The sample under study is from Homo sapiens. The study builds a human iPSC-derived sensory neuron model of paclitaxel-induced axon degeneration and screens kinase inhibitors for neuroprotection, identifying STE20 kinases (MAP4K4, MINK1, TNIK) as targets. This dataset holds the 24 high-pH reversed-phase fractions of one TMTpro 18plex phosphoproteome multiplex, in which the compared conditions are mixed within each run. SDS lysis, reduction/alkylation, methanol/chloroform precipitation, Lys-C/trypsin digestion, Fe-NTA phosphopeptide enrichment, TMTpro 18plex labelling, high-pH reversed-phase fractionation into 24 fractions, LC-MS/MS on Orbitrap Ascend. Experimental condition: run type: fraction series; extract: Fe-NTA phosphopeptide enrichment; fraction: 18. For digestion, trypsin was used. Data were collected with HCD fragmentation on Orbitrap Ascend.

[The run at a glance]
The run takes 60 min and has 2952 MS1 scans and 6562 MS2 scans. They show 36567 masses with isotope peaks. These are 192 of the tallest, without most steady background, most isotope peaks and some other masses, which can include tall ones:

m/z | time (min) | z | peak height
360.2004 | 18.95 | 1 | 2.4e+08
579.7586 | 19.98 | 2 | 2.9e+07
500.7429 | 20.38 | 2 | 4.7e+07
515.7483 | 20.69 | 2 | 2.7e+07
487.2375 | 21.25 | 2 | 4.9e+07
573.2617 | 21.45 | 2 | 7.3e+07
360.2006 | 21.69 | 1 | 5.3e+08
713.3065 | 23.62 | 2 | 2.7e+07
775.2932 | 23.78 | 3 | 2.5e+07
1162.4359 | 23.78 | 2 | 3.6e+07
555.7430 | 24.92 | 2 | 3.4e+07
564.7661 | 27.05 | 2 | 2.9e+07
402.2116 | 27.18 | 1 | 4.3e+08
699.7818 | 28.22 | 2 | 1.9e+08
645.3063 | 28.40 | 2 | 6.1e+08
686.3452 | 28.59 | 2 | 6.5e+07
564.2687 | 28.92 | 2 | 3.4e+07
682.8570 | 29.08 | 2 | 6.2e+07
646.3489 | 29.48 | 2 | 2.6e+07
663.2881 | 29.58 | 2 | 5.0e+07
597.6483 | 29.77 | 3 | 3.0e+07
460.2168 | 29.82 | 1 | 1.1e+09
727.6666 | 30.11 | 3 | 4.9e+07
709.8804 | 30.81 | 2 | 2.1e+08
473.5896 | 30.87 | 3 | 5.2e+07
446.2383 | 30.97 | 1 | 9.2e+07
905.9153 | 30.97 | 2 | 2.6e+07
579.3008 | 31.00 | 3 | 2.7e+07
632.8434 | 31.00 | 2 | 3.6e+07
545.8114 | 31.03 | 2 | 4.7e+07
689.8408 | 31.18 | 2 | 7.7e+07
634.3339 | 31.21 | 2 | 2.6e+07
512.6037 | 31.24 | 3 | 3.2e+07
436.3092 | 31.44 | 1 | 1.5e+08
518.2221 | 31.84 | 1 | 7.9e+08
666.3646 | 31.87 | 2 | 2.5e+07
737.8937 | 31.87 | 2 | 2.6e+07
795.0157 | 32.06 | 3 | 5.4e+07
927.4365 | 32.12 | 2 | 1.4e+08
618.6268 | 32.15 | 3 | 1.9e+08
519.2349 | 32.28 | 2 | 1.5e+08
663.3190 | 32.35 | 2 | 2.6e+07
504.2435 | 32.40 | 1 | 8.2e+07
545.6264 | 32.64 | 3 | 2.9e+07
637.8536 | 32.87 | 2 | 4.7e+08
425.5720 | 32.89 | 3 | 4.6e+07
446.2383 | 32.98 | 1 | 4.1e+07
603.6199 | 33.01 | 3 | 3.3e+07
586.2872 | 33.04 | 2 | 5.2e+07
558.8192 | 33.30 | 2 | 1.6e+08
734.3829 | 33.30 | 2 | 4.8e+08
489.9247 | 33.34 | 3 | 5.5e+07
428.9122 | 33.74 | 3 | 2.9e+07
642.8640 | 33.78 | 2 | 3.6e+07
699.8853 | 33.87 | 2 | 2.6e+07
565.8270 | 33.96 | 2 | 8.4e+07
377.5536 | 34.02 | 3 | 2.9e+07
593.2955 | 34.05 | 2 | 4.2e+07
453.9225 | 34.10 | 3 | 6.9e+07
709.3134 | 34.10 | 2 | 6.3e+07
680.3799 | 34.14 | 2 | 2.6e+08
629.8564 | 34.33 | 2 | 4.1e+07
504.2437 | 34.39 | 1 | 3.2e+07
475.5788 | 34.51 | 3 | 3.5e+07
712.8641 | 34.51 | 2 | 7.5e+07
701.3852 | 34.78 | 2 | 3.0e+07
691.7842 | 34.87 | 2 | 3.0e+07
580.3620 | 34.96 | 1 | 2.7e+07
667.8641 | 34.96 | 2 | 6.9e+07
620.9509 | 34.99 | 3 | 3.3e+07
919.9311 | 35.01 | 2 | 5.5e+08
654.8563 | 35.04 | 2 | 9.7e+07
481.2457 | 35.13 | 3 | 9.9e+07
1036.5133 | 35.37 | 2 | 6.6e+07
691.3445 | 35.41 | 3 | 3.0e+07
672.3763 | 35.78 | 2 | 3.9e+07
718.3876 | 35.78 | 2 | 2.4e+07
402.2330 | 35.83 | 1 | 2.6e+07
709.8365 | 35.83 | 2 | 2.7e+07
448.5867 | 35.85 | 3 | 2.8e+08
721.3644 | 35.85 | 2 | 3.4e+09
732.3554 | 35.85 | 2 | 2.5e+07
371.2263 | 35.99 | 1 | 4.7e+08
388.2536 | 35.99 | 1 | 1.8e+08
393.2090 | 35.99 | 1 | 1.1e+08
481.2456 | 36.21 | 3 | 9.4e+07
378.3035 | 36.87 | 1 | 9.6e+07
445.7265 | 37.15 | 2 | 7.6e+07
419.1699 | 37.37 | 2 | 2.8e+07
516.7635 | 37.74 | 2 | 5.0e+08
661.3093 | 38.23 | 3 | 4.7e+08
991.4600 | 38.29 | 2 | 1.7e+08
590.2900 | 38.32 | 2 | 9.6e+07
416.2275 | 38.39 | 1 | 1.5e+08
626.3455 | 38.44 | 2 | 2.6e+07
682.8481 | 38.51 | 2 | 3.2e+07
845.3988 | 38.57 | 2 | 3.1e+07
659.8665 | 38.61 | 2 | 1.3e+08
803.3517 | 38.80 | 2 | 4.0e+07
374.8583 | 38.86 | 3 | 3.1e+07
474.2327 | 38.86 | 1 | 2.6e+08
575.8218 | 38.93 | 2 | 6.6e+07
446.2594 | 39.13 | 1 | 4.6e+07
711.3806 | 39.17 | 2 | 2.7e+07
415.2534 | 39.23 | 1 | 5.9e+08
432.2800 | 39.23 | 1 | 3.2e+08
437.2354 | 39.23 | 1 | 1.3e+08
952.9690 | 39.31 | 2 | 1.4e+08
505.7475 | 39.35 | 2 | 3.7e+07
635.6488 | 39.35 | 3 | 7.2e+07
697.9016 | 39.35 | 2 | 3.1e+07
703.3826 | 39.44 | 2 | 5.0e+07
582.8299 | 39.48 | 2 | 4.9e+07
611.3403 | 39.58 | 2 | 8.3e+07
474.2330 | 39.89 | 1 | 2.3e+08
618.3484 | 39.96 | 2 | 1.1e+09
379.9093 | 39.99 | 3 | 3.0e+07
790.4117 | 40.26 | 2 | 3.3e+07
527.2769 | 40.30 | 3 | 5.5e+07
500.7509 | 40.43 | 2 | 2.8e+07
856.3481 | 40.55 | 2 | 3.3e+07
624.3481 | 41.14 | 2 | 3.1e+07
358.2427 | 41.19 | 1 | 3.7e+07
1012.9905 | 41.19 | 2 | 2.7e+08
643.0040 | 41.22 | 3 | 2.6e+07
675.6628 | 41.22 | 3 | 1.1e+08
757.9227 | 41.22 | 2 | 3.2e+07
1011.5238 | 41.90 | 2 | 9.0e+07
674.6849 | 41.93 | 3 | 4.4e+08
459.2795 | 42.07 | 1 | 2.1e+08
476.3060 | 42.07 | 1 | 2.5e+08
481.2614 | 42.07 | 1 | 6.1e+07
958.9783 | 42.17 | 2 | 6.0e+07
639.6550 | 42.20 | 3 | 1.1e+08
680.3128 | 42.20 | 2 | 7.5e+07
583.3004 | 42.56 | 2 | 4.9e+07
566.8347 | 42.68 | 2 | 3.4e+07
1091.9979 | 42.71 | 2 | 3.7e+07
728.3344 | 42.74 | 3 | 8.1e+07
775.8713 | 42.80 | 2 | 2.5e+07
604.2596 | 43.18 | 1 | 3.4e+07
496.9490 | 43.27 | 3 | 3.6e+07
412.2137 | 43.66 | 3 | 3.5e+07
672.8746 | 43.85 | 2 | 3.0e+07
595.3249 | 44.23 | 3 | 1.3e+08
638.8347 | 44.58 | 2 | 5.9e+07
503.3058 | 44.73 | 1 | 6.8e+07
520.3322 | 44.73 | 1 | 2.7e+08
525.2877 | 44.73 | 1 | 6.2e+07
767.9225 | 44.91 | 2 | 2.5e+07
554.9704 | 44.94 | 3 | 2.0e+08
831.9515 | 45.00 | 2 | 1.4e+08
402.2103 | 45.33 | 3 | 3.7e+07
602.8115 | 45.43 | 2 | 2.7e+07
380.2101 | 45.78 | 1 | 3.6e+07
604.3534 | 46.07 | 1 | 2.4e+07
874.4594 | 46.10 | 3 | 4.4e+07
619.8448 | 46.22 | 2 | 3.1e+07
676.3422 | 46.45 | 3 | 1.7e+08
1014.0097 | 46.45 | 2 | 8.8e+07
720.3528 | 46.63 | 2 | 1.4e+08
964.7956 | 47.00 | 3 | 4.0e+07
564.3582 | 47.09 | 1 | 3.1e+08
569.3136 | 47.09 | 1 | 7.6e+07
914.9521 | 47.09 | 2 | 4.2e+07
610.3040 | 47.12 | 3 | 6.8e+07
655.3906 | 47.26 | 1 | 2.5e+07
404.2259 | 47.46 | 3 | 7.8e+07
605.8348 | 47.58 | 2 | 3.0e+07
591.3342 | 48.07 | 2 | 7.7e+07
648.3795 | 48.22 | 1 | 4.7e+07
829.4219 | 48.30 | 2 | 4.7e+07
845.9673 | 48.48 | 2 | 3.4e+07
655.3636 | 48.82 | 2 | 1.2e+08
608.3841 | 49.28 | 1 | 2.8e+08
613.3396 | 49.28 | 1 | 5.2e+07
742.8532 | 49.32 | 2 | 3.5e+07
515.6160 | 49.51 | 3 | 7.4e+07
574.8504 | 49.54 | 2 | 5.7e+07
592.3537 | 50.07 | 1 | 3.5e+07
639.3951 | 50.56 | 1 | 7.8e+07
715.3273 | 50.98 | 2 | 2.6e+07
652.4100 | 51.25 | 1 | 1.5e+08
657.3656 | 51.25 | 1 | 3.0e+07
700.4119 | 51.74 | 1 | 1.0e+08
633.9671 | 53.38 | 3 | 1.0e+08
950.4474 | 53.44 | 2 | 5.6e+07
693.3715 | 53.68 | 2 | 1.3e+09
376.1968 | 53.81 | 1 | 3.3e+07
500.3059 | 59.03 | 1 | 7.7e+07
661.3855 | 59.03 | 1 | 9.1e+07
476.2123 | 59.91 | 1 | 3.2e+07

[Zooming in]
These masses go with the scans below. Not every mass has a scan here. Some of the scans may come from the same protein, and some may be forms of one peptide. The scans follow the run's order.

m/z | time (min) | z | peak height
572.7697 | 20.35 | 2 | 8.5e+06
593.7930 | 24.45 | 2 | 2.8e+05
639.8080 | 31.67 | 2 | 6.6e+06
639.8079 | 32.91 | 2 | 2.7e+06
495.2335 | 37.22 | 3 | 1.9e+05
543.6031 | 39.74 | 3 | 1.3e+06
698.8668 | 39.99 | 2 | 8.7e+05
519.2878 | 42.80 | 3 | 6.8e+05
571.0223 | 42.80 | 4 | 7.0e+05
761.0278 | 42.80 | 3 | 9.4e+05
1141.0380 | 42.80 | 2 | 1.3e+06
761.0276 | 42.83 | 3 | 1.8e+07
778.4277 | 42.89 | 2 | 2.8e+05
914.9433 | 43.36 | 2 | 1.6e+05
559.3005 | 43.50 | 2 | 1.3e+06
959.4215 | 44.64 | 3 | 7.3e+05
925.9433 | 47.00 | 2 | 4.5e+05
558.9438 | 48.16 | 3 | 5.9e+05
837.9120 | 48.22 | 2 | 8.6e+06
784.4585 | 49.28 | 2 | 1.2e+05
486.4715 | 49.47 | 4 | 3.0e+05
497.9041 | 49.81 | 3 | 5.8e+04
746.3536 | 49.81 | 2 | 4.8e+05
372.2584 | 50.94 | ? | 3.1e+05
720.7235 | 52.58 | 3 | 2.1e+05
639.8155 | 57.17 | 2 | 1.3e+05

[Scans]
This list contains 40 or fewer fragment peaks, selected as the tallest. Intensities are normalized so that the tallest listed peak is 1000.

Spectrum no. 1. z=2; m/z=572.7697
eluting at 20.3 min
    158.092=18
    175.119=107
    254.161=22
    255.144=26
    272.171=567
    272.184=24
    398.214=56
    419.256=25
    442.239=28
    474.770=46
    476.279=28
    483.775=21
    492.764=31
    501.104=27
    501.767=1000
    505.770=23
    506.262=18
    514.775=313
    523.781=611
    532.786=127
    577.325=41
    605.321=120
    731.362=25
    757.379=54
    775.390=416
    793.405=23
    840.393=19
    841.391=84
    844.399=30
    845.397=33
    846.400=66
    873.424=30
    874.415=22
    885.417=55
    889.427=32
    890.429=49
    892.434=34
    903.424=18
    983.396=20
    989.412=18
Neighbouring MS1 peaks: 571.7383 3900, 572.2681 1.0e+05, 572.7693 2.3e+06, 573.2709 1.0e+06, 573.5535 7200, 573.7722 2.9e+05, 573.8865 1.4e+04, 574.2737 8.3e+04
Fragment annotation:
175.119 → y1
272.171 → y2
419.256 → b1
476.279 → b2
605.321 → b3
158.092 → y1-17
254.161 → y2-18
255.144 → y2-17
442.239 → y4-98
775.390 → b5-98
577.325 → a3
523.781 → prec-98^2
ID: (+304.21)-NGETS(+79.97)PR (strong)

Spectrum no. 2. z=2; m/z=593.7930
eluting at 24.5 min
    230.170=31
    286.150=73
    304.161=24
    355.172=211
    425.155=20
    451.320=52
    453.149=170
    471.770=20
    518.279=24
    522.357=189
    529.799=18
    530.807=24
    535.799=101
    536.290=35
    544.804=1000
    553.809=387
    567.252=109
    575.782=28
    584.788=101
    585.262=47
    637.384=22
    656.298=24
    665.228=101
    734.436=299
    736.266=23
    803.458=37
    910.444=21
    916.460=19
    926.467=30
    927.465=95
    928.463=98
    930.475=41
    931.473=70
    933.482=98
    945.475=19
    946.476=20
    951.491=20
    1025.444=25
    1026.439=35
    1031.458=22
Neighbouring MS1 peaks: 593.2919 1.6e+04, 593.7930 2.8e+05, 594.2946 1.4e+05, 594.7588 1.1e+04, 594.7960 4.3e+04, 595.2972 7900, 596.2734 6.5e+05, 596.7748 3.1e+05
Fragment annotation:
451.320 → y1
522.357 → y2
637.384 → y3
734.436 → y4
286.150 → b2
453.149 → b3
665.228 → b5
736.266 → b6
803.458 → y5-98
355.172 → b3-98
567.252 → b5-98
425.155 → a3
544.804 → prec-98^2
584.788 → prec-18^2
ID: (+42.01)-SRS(+79.97)PDAK(+304.21) (very strong)

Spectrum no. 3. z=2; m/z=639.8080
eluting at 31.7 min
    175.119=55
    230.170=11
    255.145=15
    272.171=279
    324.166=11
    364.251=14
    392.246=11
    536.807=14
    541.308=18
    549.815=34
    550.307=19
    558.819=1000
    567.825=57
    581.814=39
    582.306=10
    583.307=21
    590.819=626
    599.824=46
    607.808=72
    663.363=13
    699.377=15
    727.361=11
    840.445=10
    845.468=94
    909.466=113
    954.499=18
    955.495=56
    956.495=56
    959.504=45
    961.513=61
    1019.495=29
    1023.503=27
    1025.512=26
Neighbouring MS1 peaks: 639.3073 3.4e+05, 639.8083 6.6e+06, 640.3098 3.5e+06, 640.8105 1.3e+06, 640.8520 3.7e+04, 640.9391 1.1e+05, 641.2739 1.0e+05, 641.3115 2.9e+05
Fragment annotation:
175.119 → y1
272.171 → y2
392.246 → b1
727.361 → b4
840.445 → b5
255.145 → y2-17
541.308 → y5-98
663.363 → b4-64
909.466 → b6-98
364.251 → a1
590.819 → prec-98^2
607.808 → prec-64^2
ID: (+304.21)-SM(+15.99)TSLS(+79.97)PR (very strong)

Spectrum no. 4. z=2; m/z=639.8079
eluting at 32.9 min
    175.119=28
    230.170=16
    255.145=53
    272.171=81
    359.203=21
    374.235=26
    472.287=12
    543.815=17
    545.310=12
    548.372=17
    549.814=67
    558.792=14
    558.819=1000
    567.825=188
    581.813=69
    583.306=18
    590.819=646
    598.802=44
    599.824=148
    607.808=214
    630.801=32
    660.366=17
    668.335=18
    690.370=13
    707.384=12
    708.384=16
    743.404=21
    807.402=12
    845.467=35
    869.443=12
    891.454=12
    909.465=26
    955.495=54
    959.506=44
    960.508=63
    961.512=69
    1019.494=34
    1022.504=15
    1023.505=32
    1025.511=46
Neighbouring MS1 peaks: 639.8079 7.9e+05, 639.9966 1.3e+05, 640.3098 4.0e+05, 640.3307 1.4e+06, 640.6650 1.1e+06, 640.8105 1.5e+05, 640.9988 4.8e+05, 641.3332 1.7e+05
Fragment annotation:
175.119 → y1
272.171 → y2
359.203 → y3
472.287 → y4
660.366 → y6
807.402 → y7
255.145 → y2-17
743.404 → y7-64
909.465 → b6-98
590.819 → prec-98^2
607.808 → prec-64^2
630.801 → prec-18^2
ID: (+304.21)-S(+79.97)M(+15.99)TSLSPR (very strong)

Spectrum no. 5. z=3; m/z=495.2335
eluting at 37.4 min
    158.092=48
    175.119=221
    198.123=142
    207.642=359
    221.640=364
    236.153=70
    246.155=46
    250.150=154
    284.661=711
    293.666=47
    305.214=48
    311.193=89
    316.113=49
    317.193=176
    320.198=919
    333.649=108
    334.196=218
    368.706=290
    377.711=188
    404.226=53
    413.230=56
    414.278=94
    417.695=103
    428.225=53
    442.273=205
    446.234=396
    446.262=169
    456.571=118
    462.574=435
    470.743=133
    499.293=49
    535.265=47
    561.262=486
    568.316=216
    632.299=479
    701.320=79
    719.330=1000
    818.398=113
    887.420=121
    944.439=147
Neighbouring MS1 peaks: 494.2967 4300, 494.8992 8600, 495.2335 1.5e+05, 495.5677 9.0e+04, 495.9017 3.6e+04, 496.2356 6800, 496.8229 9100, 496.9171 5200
Fragment annotation:
175.119 → y1
246.155 → y2
317.193 → y3
446.234 → y4
561.262 → y5
632.299 → y6
719.330 → y7
818.398 → y8
442.273 → b1
221.640 → b1^2
499.293 → b2
250.150 → b2^2
333.649 → b3^2
158.092 → y1-17
428.225 → y4-18
701.320 → y7-18
887.420 → y9-98
944.439 → y10-98
568.316 → b3-98
284.661 → b3-98^2
334.196 → b4-98^2
377.711 → b5-98^2
417.695 → b5-18^2
413.230 → b6-98^2
470.743 → b7-98^2
535.265 → b8-98^2
414.278 → a1
462.574 → prec-98^3
316.113 → internal ADE
305.214 → intact tag
ID: (+304.21)-HGS(+79.97)VSADEAAR (very strong)

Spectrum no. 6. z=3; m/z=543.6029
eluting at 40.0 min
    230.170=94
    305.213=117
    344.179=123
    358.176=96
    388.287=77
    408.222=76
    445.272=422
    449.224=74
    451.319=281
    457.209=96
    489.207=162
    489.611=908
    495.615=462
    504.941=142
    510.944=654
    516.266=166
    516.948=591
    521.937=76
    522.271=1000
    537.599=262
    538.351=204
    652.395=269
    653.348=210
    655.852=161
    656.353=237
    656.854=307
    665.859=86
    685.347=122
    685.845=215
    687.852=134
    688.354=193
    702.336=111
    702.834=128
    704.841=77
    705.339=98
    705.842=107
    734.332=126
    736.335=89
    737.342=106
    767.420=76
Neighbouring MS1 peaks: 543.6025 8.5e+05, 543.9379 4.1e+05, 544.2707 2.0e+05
Fragment annotation:
451.319 → y1
538.351 → y2
652.395 → y3
767.420 → y4
358.176 → b3^2
489.207 → b5^2
510.944 → prec-98^3
522.271 → prec-64^3
537.599 → prec-18^3
305.213 → intact tag
ID: (+304.21)-SRS(+79.97)M(+15.99)DNSK(+304.21) (very weak) or (+304.21)-S(+79.97)RSM(+15.99)DNSK(+304.21) (very weak)
Localization is not certain.

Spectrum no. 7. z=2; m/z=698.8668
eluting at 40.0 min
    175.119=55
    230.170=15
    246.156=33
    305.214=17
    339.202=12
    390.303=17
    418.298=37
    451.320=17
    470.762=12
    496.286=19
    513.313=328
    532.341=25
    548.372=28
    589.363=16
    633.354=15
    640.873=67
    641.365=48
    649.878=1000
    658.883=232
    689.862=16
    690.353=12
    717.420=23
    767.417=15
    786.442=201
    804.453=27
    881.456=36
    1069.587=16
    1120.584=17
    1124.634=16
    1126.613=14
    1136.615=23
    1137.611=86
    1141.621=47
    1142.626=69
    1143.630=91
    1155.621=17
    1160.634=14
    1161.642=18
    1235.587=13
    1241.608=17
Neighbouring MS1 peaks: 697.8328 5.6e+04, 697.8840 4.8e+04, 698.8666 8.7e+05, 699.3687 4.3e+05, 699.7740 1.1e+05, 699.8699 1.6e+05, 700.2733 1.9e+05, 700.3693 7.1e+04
Fragment annotation:
175.119 → y1
246.156 → y2
513.313 → y5
418.298 → b1
532.341 → b2
589.363 → b3
717.420 → b4
496.286 → y5-17
767.417 → y8-98
881.456 → y9-98
786.442 → b5-98
1124.634 → b9-98
390.303 → a1
649.878 → prec-98^2
689.862 → prec-18^2
690.353 → prec-17^2
339.202 → internal PGLA
305.214 → intact tag
ID: (+304.21)-LNGQS(+79.97)PGLAR (very strong)

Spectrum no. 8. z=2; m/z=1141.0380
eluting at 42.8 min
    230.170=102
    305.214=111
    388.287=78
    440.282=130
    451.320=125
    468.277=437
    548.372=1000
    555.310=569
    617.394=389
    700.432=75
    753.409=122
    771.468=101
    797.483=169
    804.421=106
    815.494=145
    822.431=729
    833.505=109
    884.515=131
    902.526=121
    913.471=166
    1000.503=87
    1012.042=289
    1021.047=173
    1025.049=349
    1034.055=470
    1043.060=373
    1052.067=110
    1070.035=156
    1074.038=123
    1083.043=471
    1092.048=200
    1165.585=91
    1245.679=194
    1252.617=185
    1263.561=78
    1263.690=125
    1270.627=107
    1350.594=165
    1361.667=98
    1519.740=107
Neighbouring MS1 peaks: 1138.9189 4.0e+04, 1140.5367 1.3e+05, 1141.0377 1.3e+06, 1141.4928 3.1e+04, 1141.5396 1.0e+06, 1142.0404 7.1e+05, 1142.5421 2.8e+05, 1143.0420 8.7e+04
Fragment annotation:
451.320 → y1
548.372 → y2
913.471 → y5
1000.503 → y6
1361.667 → y9
468.277 → b1
555.310 → b2
753.409 → b4
617.394 → y3-98
815.494 → y5-98
902.526 → y6-98
1263.690 → y9-98
822.431 → b5-98
1263.561 → b8-18
1270.627 → b9-98
1350.594 → b9-18
440.282 → a1
1092.048 → prec-98^2
305.214 → intact tag
ID: (+304.21)-YSPTS(+79.97)PTYSPTS(+79.97)PK(+304.21) (very strong)

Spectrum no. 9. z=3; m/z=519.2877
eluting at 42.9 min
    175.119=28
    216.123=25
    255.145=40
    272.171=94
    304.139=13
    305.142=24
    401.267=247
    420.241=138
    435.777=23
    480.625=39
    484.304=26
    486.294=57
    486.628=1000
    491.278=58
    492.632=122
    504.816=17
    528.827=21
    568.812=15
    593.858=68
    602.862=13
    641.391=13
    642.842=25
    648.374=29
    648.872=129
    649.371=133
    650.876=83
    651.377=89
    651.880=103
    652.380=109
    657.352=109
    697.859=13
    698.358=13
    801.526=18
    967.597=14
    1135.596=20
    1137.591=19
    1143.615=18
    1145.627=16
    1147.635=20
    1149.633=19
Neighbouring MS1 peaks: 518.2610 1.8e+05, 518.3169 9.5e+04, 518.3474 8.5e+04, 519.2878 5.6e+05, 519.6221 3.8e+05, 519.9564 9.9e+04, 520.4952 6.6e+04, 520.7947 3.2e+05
Fragment annotation:
175.119 → y1
272.171 → y2
801.526 → y4
401.267 → y4^2
568.812 → y7^2
420.241 → b1
491.278 → b2
642.842 → b6^2
255.145 → y2-17
435.777 → y5-98^2
967.597 → y6-98
484.304 → y6-98^2
657.352 → b4-98
593.858 → b6-98^2
486.628 → prec-98^3
ID: (+304.21)-DAPS(+79.97)PK(+304.21)PR (very strong)

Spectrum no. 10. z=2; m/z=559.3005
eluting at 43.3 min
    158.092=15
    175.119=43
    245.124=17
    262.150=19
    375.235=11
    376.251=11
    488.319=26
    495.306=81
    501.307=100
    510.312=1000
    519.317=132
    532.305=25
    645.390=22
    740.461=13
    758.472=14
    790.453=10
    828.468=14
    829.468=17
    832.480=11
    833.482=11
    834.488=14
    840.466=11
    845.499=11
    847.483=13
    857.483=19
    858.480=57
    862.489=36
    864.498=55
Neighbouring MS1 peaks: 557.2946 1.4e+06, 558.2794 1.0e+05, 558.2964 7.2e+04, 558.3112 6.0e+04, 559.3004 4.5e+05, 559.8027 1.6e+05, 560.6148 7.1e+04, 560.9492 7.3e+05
Fragment annotation:
175.119 → y1
262.150 → y2
375.235 → y3
488.319 → y4
376.251 → b1
158.092 → y1-17
245.124 → y2-17
532.305 → b3-98
645.390 → b4-98
758.472 → b5-98
845.499 → b6-98
510.312 → prec-98^2
ID: (+304.21)-ASS(+79.97)LLSR (weak) or (+304.21)-AS(+79.97)SLLSR (weak)
Localization is not certain.

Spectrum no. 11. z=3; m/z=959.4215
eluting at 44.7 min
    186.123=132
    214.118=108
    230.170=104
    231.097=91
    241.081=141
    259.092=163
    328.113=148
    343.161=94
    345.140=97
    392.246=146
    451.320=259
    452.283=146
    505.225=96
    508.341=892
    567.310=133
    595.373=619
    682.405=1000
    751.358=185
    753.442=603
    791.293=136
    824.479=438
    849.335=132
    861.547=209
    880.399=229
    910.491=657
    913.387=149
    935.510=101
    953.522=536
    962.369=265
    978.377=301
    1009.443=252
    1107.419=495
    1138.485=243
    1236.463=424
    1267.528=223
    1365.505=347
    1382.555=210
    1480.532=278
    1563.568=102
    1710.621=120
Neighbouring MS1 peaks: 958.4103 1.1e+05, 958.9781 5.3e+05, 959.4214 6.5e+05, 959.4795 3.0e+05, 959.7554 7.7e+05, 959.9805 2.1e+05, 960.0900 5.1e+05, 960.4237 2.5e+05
Fragment annotation:
451.320 → y1
508.341 → y2
595.373 → y3
682.405 → y4
753.442 → y5
824.479 → y6
953.522 → y7
452.283 → b1
567.310 → b2
849.335 → b4
978.377 → b5
1107.419 → b6
1236.463 → b7
1365.505 → b8
1480.532 → b9
1710.621 → b11
935.510 → y7-18
751.358 → b4-98
880.399 → b5-98
1009.443 → b6-98
1138.485 → b7-98
1267.528 → b8-98
1382.555 → b9-98
1563.568 → b10-18
186.123 → internal NV-28
214.118 → internal NV
231.097 → internal TE
241.081 → internal EE-18
259.092 → internal EE
343.161 → internal ENV
345.140 → internal TEN
ID: (+304.21)-FDS(+79.97)DEEEEDTENVEAASSGK(+304.21) (very strong)

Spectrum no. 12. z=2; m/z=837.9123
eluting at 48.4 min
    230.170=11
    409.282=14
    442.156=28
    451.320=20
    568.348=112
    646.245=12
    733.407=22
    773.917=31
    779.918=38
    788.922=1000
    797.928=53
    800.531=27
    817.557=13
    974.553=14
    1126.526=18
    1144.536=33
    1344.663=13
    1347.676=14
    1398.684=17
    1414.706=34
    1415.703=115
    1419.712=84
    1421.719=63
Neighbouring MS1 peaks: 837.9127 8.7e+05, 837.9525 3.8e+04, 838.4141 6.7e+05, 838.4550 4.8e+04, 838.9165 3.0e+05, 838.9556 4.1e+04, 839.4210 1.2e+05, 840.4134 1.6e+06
Fragment annotation:
451.320 → y1
817.557 → y4
568.348 → y7^2
733.407 → y11^2
800.531 → y4-17
442.156 → b5-98
646.245 → b7-98
1126.526 → b11-98
788.922 → prec-98^2
ID: (+42.01)-S(+79.97)TGGDFGNPLRK(+304.21) (strong)

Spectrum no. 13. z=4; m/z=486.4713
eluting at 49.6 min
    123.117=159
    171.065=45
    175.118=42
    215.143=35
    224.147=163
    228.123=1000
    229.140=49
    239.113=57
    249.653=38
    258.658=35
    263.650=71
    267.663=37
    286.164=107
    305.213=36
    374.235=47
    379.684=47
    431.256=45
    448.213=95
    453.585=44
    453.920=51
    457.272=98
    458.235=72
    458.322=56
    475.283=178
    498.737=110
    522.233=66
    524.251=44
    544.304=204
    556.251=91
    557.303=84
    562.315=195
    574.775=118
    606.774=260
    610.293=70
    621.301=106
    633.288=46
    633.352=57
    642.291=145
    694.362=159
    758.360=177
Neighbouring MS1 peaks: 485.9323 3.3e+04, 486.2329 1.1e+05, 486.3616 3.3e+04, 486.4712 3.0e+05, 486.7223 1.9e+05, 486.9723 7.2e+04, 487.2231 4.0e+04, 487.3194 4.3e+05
Fragment annotation:
175.118 → y1
522.233 → y4
621.301 → y5
758.360 → y6
379.684 → y6^2
448.213 → y7^2
498.737 → y8^2
556.251 → y9^2
606.774 → y10^2
642.291 → y11^2
458.235 → y4-64
557.303 → y5-64
694.362 → y6-64
524.251 → y9-64^2
574.775 → y10-64^2
610.293 → y11-64^2
633.288 → y11-18^2
475.283 → b2-98
562.315 → b3-98
633.352 → b4-98
305.213 → intact tag
ID: (+304.21)-S(+79.97)TSATDTHHVEM(+15.99)AR (moderate) or (+304.21)-STS(+79.97)ATDTHHVEM(+15.99)AR (very weak) or (+304.21)-ST(+79.97)SATDTHHVEM(+15.99)AR (very weak)
Localization is not certain.

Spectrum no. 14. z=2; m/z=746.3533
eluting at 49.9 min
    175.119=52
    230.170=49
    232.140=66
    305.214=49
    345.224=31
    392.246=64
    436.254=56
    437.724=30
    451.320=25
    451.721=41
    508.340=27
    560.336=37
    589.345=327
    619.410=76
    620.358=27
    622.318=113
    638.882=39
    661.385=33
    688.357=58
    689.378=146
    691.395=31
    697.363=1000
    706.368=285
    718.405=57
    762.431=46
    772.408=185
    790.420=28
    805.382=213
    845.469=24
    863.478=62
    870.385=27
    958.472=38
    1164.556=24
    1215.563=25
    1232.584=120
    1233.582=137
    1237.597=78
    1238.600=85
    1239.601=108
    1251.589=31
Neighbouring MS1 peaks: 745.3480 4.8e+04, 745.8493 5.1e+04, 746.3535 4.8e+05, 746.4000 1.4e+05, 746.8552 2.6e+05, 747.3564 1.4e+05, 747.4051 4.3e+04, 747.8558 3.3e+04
Fragment annotation:
175.119 → y1
232.140 → y2
345.224 → y3
589.345 → y5
870.385 → y8
436.254 → b1
622.318 → b3
772.408 → y8-98
958.472 → y10-98
805.382 → b6-98
697.363 → prec-98^2
305.214 → intact tag
ID: (+304.21)-MADGGS(+79.97)PFLGR (very strong)

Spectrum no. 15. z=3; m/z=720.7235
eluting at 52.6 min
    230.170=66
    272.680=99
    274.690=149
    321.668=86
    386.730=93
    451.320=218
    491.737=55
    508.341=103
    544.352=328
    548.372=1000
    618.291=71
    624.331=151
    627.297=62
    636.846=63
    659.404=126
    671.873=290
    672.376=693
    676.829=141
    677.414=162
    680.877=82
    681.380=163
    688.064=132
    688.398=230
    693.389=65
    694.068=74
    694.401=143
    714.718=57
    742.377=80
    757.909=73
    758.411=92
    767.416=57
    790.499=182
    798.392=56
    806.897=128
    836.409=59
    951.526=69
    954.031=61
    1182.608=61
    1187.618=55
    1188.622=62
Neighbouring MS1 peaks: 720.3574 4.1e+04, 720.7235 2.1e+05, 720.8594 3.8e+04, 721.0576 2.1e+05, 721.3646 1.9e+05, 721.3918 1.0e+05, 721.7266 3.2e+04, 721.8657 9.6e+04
Fragment annotation:
451.320 → y1
548.372 → y2
274.690 → y2^2
677.414 → y3
790.499 → y4
321.668 → b2^2
491.737 → b5^2
742.377 → b10^2
806.897 → b11^2
659.404 → y3-18
544.352 → b2-98
272.680 → b2-98^2
627.297 → b8-18^2
636.846 → b9-98^2
676.829 → b9-18^2
693.389 → b10-98^2
757.909 → b11-98^2
798.392 → b11-17^2
688.064 → prec-98^3
714.718 → prec-18^3
688.398 → prec-98^3 M+1
758.411 → b11-98^2 M+1
ID: (+304.21)-RT(+79.97)PNETTSVLEPK(+304.21) (very strong)

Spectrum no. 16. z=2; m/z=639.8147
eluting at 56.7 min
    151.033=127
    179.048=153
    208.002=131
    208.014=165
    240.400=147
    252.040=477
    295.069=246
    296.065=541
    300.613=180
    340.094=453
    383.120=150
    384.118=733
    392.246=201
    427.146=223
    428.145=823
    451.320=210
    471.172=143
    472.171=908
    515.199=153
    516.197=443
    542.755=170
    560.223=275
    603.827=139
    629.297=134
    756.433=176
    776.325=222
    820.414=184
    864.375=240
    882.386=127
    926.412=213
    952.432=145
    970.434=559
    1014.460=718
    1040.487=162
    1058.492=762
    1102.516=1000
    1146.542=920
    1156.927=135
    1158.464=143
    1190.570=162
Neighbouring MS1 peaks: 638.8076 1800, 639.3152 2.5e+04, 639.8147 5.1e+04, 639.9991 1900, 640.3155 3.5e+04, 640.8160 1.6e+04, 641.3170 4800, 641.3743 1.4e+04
Fragment annotation: none made
ID: unidentified

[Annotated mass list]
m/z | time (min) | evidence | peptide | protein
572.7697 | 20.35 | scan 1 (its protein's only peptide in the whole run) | (+304.21)-NGETS(+79.97)PR | ADD3 (rests on one peptide)
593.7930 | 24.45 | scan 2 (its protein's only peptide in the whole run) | (+42.01)-SRS(+79.97)PDAK(+304.21) | CNOT4 (rests on one peptide)
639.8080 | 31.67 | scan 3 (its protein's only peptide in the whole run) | (+304.21)-SM(+15.99)TSLS(+79.97)PR | WWC1 (rests on one peptide)
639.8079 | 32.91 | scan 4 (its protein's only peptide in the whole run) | (+304.21)-S(+79.97)M(+15.99)TSLSPR | WWC1 (rests on one peptide)
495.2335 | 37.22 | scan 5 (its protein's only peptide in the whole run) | (+304.21)-HGS(+79.97)VSADEAAR | CLN6 (rests on one peptide)
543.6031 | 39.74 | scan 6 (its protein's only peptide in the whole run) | (+304.21)-SRS(+79.97)M(+15.99)DNSK(+304.21) (only a guess) | STOX2, if the peptide is right (rests on one peptide)
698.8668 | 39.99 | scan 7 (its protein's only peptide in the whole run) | (+304.21)-LNGQS(+79.97)PGLAR | ZDHHC8 (rests on one peptide)
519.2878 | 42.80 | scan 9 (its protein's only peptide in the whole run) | (+304.21)-DAPS(+79.97)PK(+304.21)PR | PALMD (rests on one peptide)
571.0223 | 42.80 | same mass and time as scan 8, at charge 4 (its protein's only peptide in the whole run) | (+304.21)-YSPTS(+79.97)PTYSPTS(+79.97)PK(+304.21) | POLR2A (rests on one peptide)
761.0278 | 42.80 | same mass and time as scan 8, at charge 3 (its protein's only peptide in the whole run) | (+304.21)-YSPTS(+79.97)PTYSPTS(+79.97)PK(+304.21) | POLR2A (rests on one peptide)
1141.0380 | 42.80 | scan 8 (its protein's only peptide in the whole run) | (+304.21)-YSPTS(+79.97)PTYSPTS(+79.97)PK(+304.21) | POLR2A (rests on one peptide)
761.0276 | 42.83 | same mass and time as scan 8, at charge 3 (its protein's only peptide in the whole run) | (+304.21)-YSPTS(+79.97)PTYSPTS(+79.97)PK(+304.21) | POLR2A (rests on one peptide)
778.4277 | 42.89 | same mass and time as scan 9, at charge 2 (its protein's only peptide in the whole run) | (+304.21)-DAPS(+79.97)PK(+304.21)PR | PALMD (rests on one peptide)
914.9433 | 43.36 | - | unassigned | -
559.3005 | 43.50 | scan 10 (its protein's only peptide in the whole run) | (+304.21)-ASS(+79.97)LLSR (site uncertain) | PRRC2A (rests on one peptide)
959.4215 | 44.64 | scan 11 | (+304.21)-FDS(+79.97)DEEEEDTENVEAASSGK(+304.21) | PNISR
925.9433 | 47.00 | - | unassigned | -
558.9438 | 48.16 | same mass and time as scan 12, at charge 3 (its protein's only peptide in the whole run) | (+42.01)-S(+79.97)TGGDFGNPLRK(+304.21) | RAB6A (rests on one peptide)
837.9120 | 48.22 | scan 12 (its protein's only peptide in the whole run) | (+42.01)-S(+79.97)TGGDFGNPLRK(+304.21) | RAB6A (rests on one peptide)
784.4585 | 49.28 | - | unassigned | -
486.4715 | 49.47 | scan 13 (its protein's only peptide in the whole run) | (+304.21)-S(+79.97)TSATDTHHVEM(+15.99)AR (site uncertain) | BCKDK (rests on one peptide)
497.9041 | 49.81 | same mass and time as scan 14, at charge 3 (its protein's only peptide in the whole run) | (+304.21)-MADGGS(+79.97)PFLGR | SORBS3 (rests on one peptide)
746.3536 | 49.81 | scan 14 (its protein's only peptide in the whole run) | (+304.21)-MADGGS(+79.97)PFLGR | SORBS3 (rests on one peptide)
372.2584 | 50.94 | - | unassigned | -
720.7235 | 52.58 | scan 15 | (+304.21)-RT(+79.97)PNETTSVLEPK(+304.21) | PNISR
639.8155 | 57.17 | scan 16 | unassigned | -

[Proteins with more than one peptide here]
- Scans 11 and 15: 2 peptides of Arginine/serine-rich protein PNISR (PNISR, Q8TF01). These scans cover residues 288-307 and 484-496 of its 805 residues.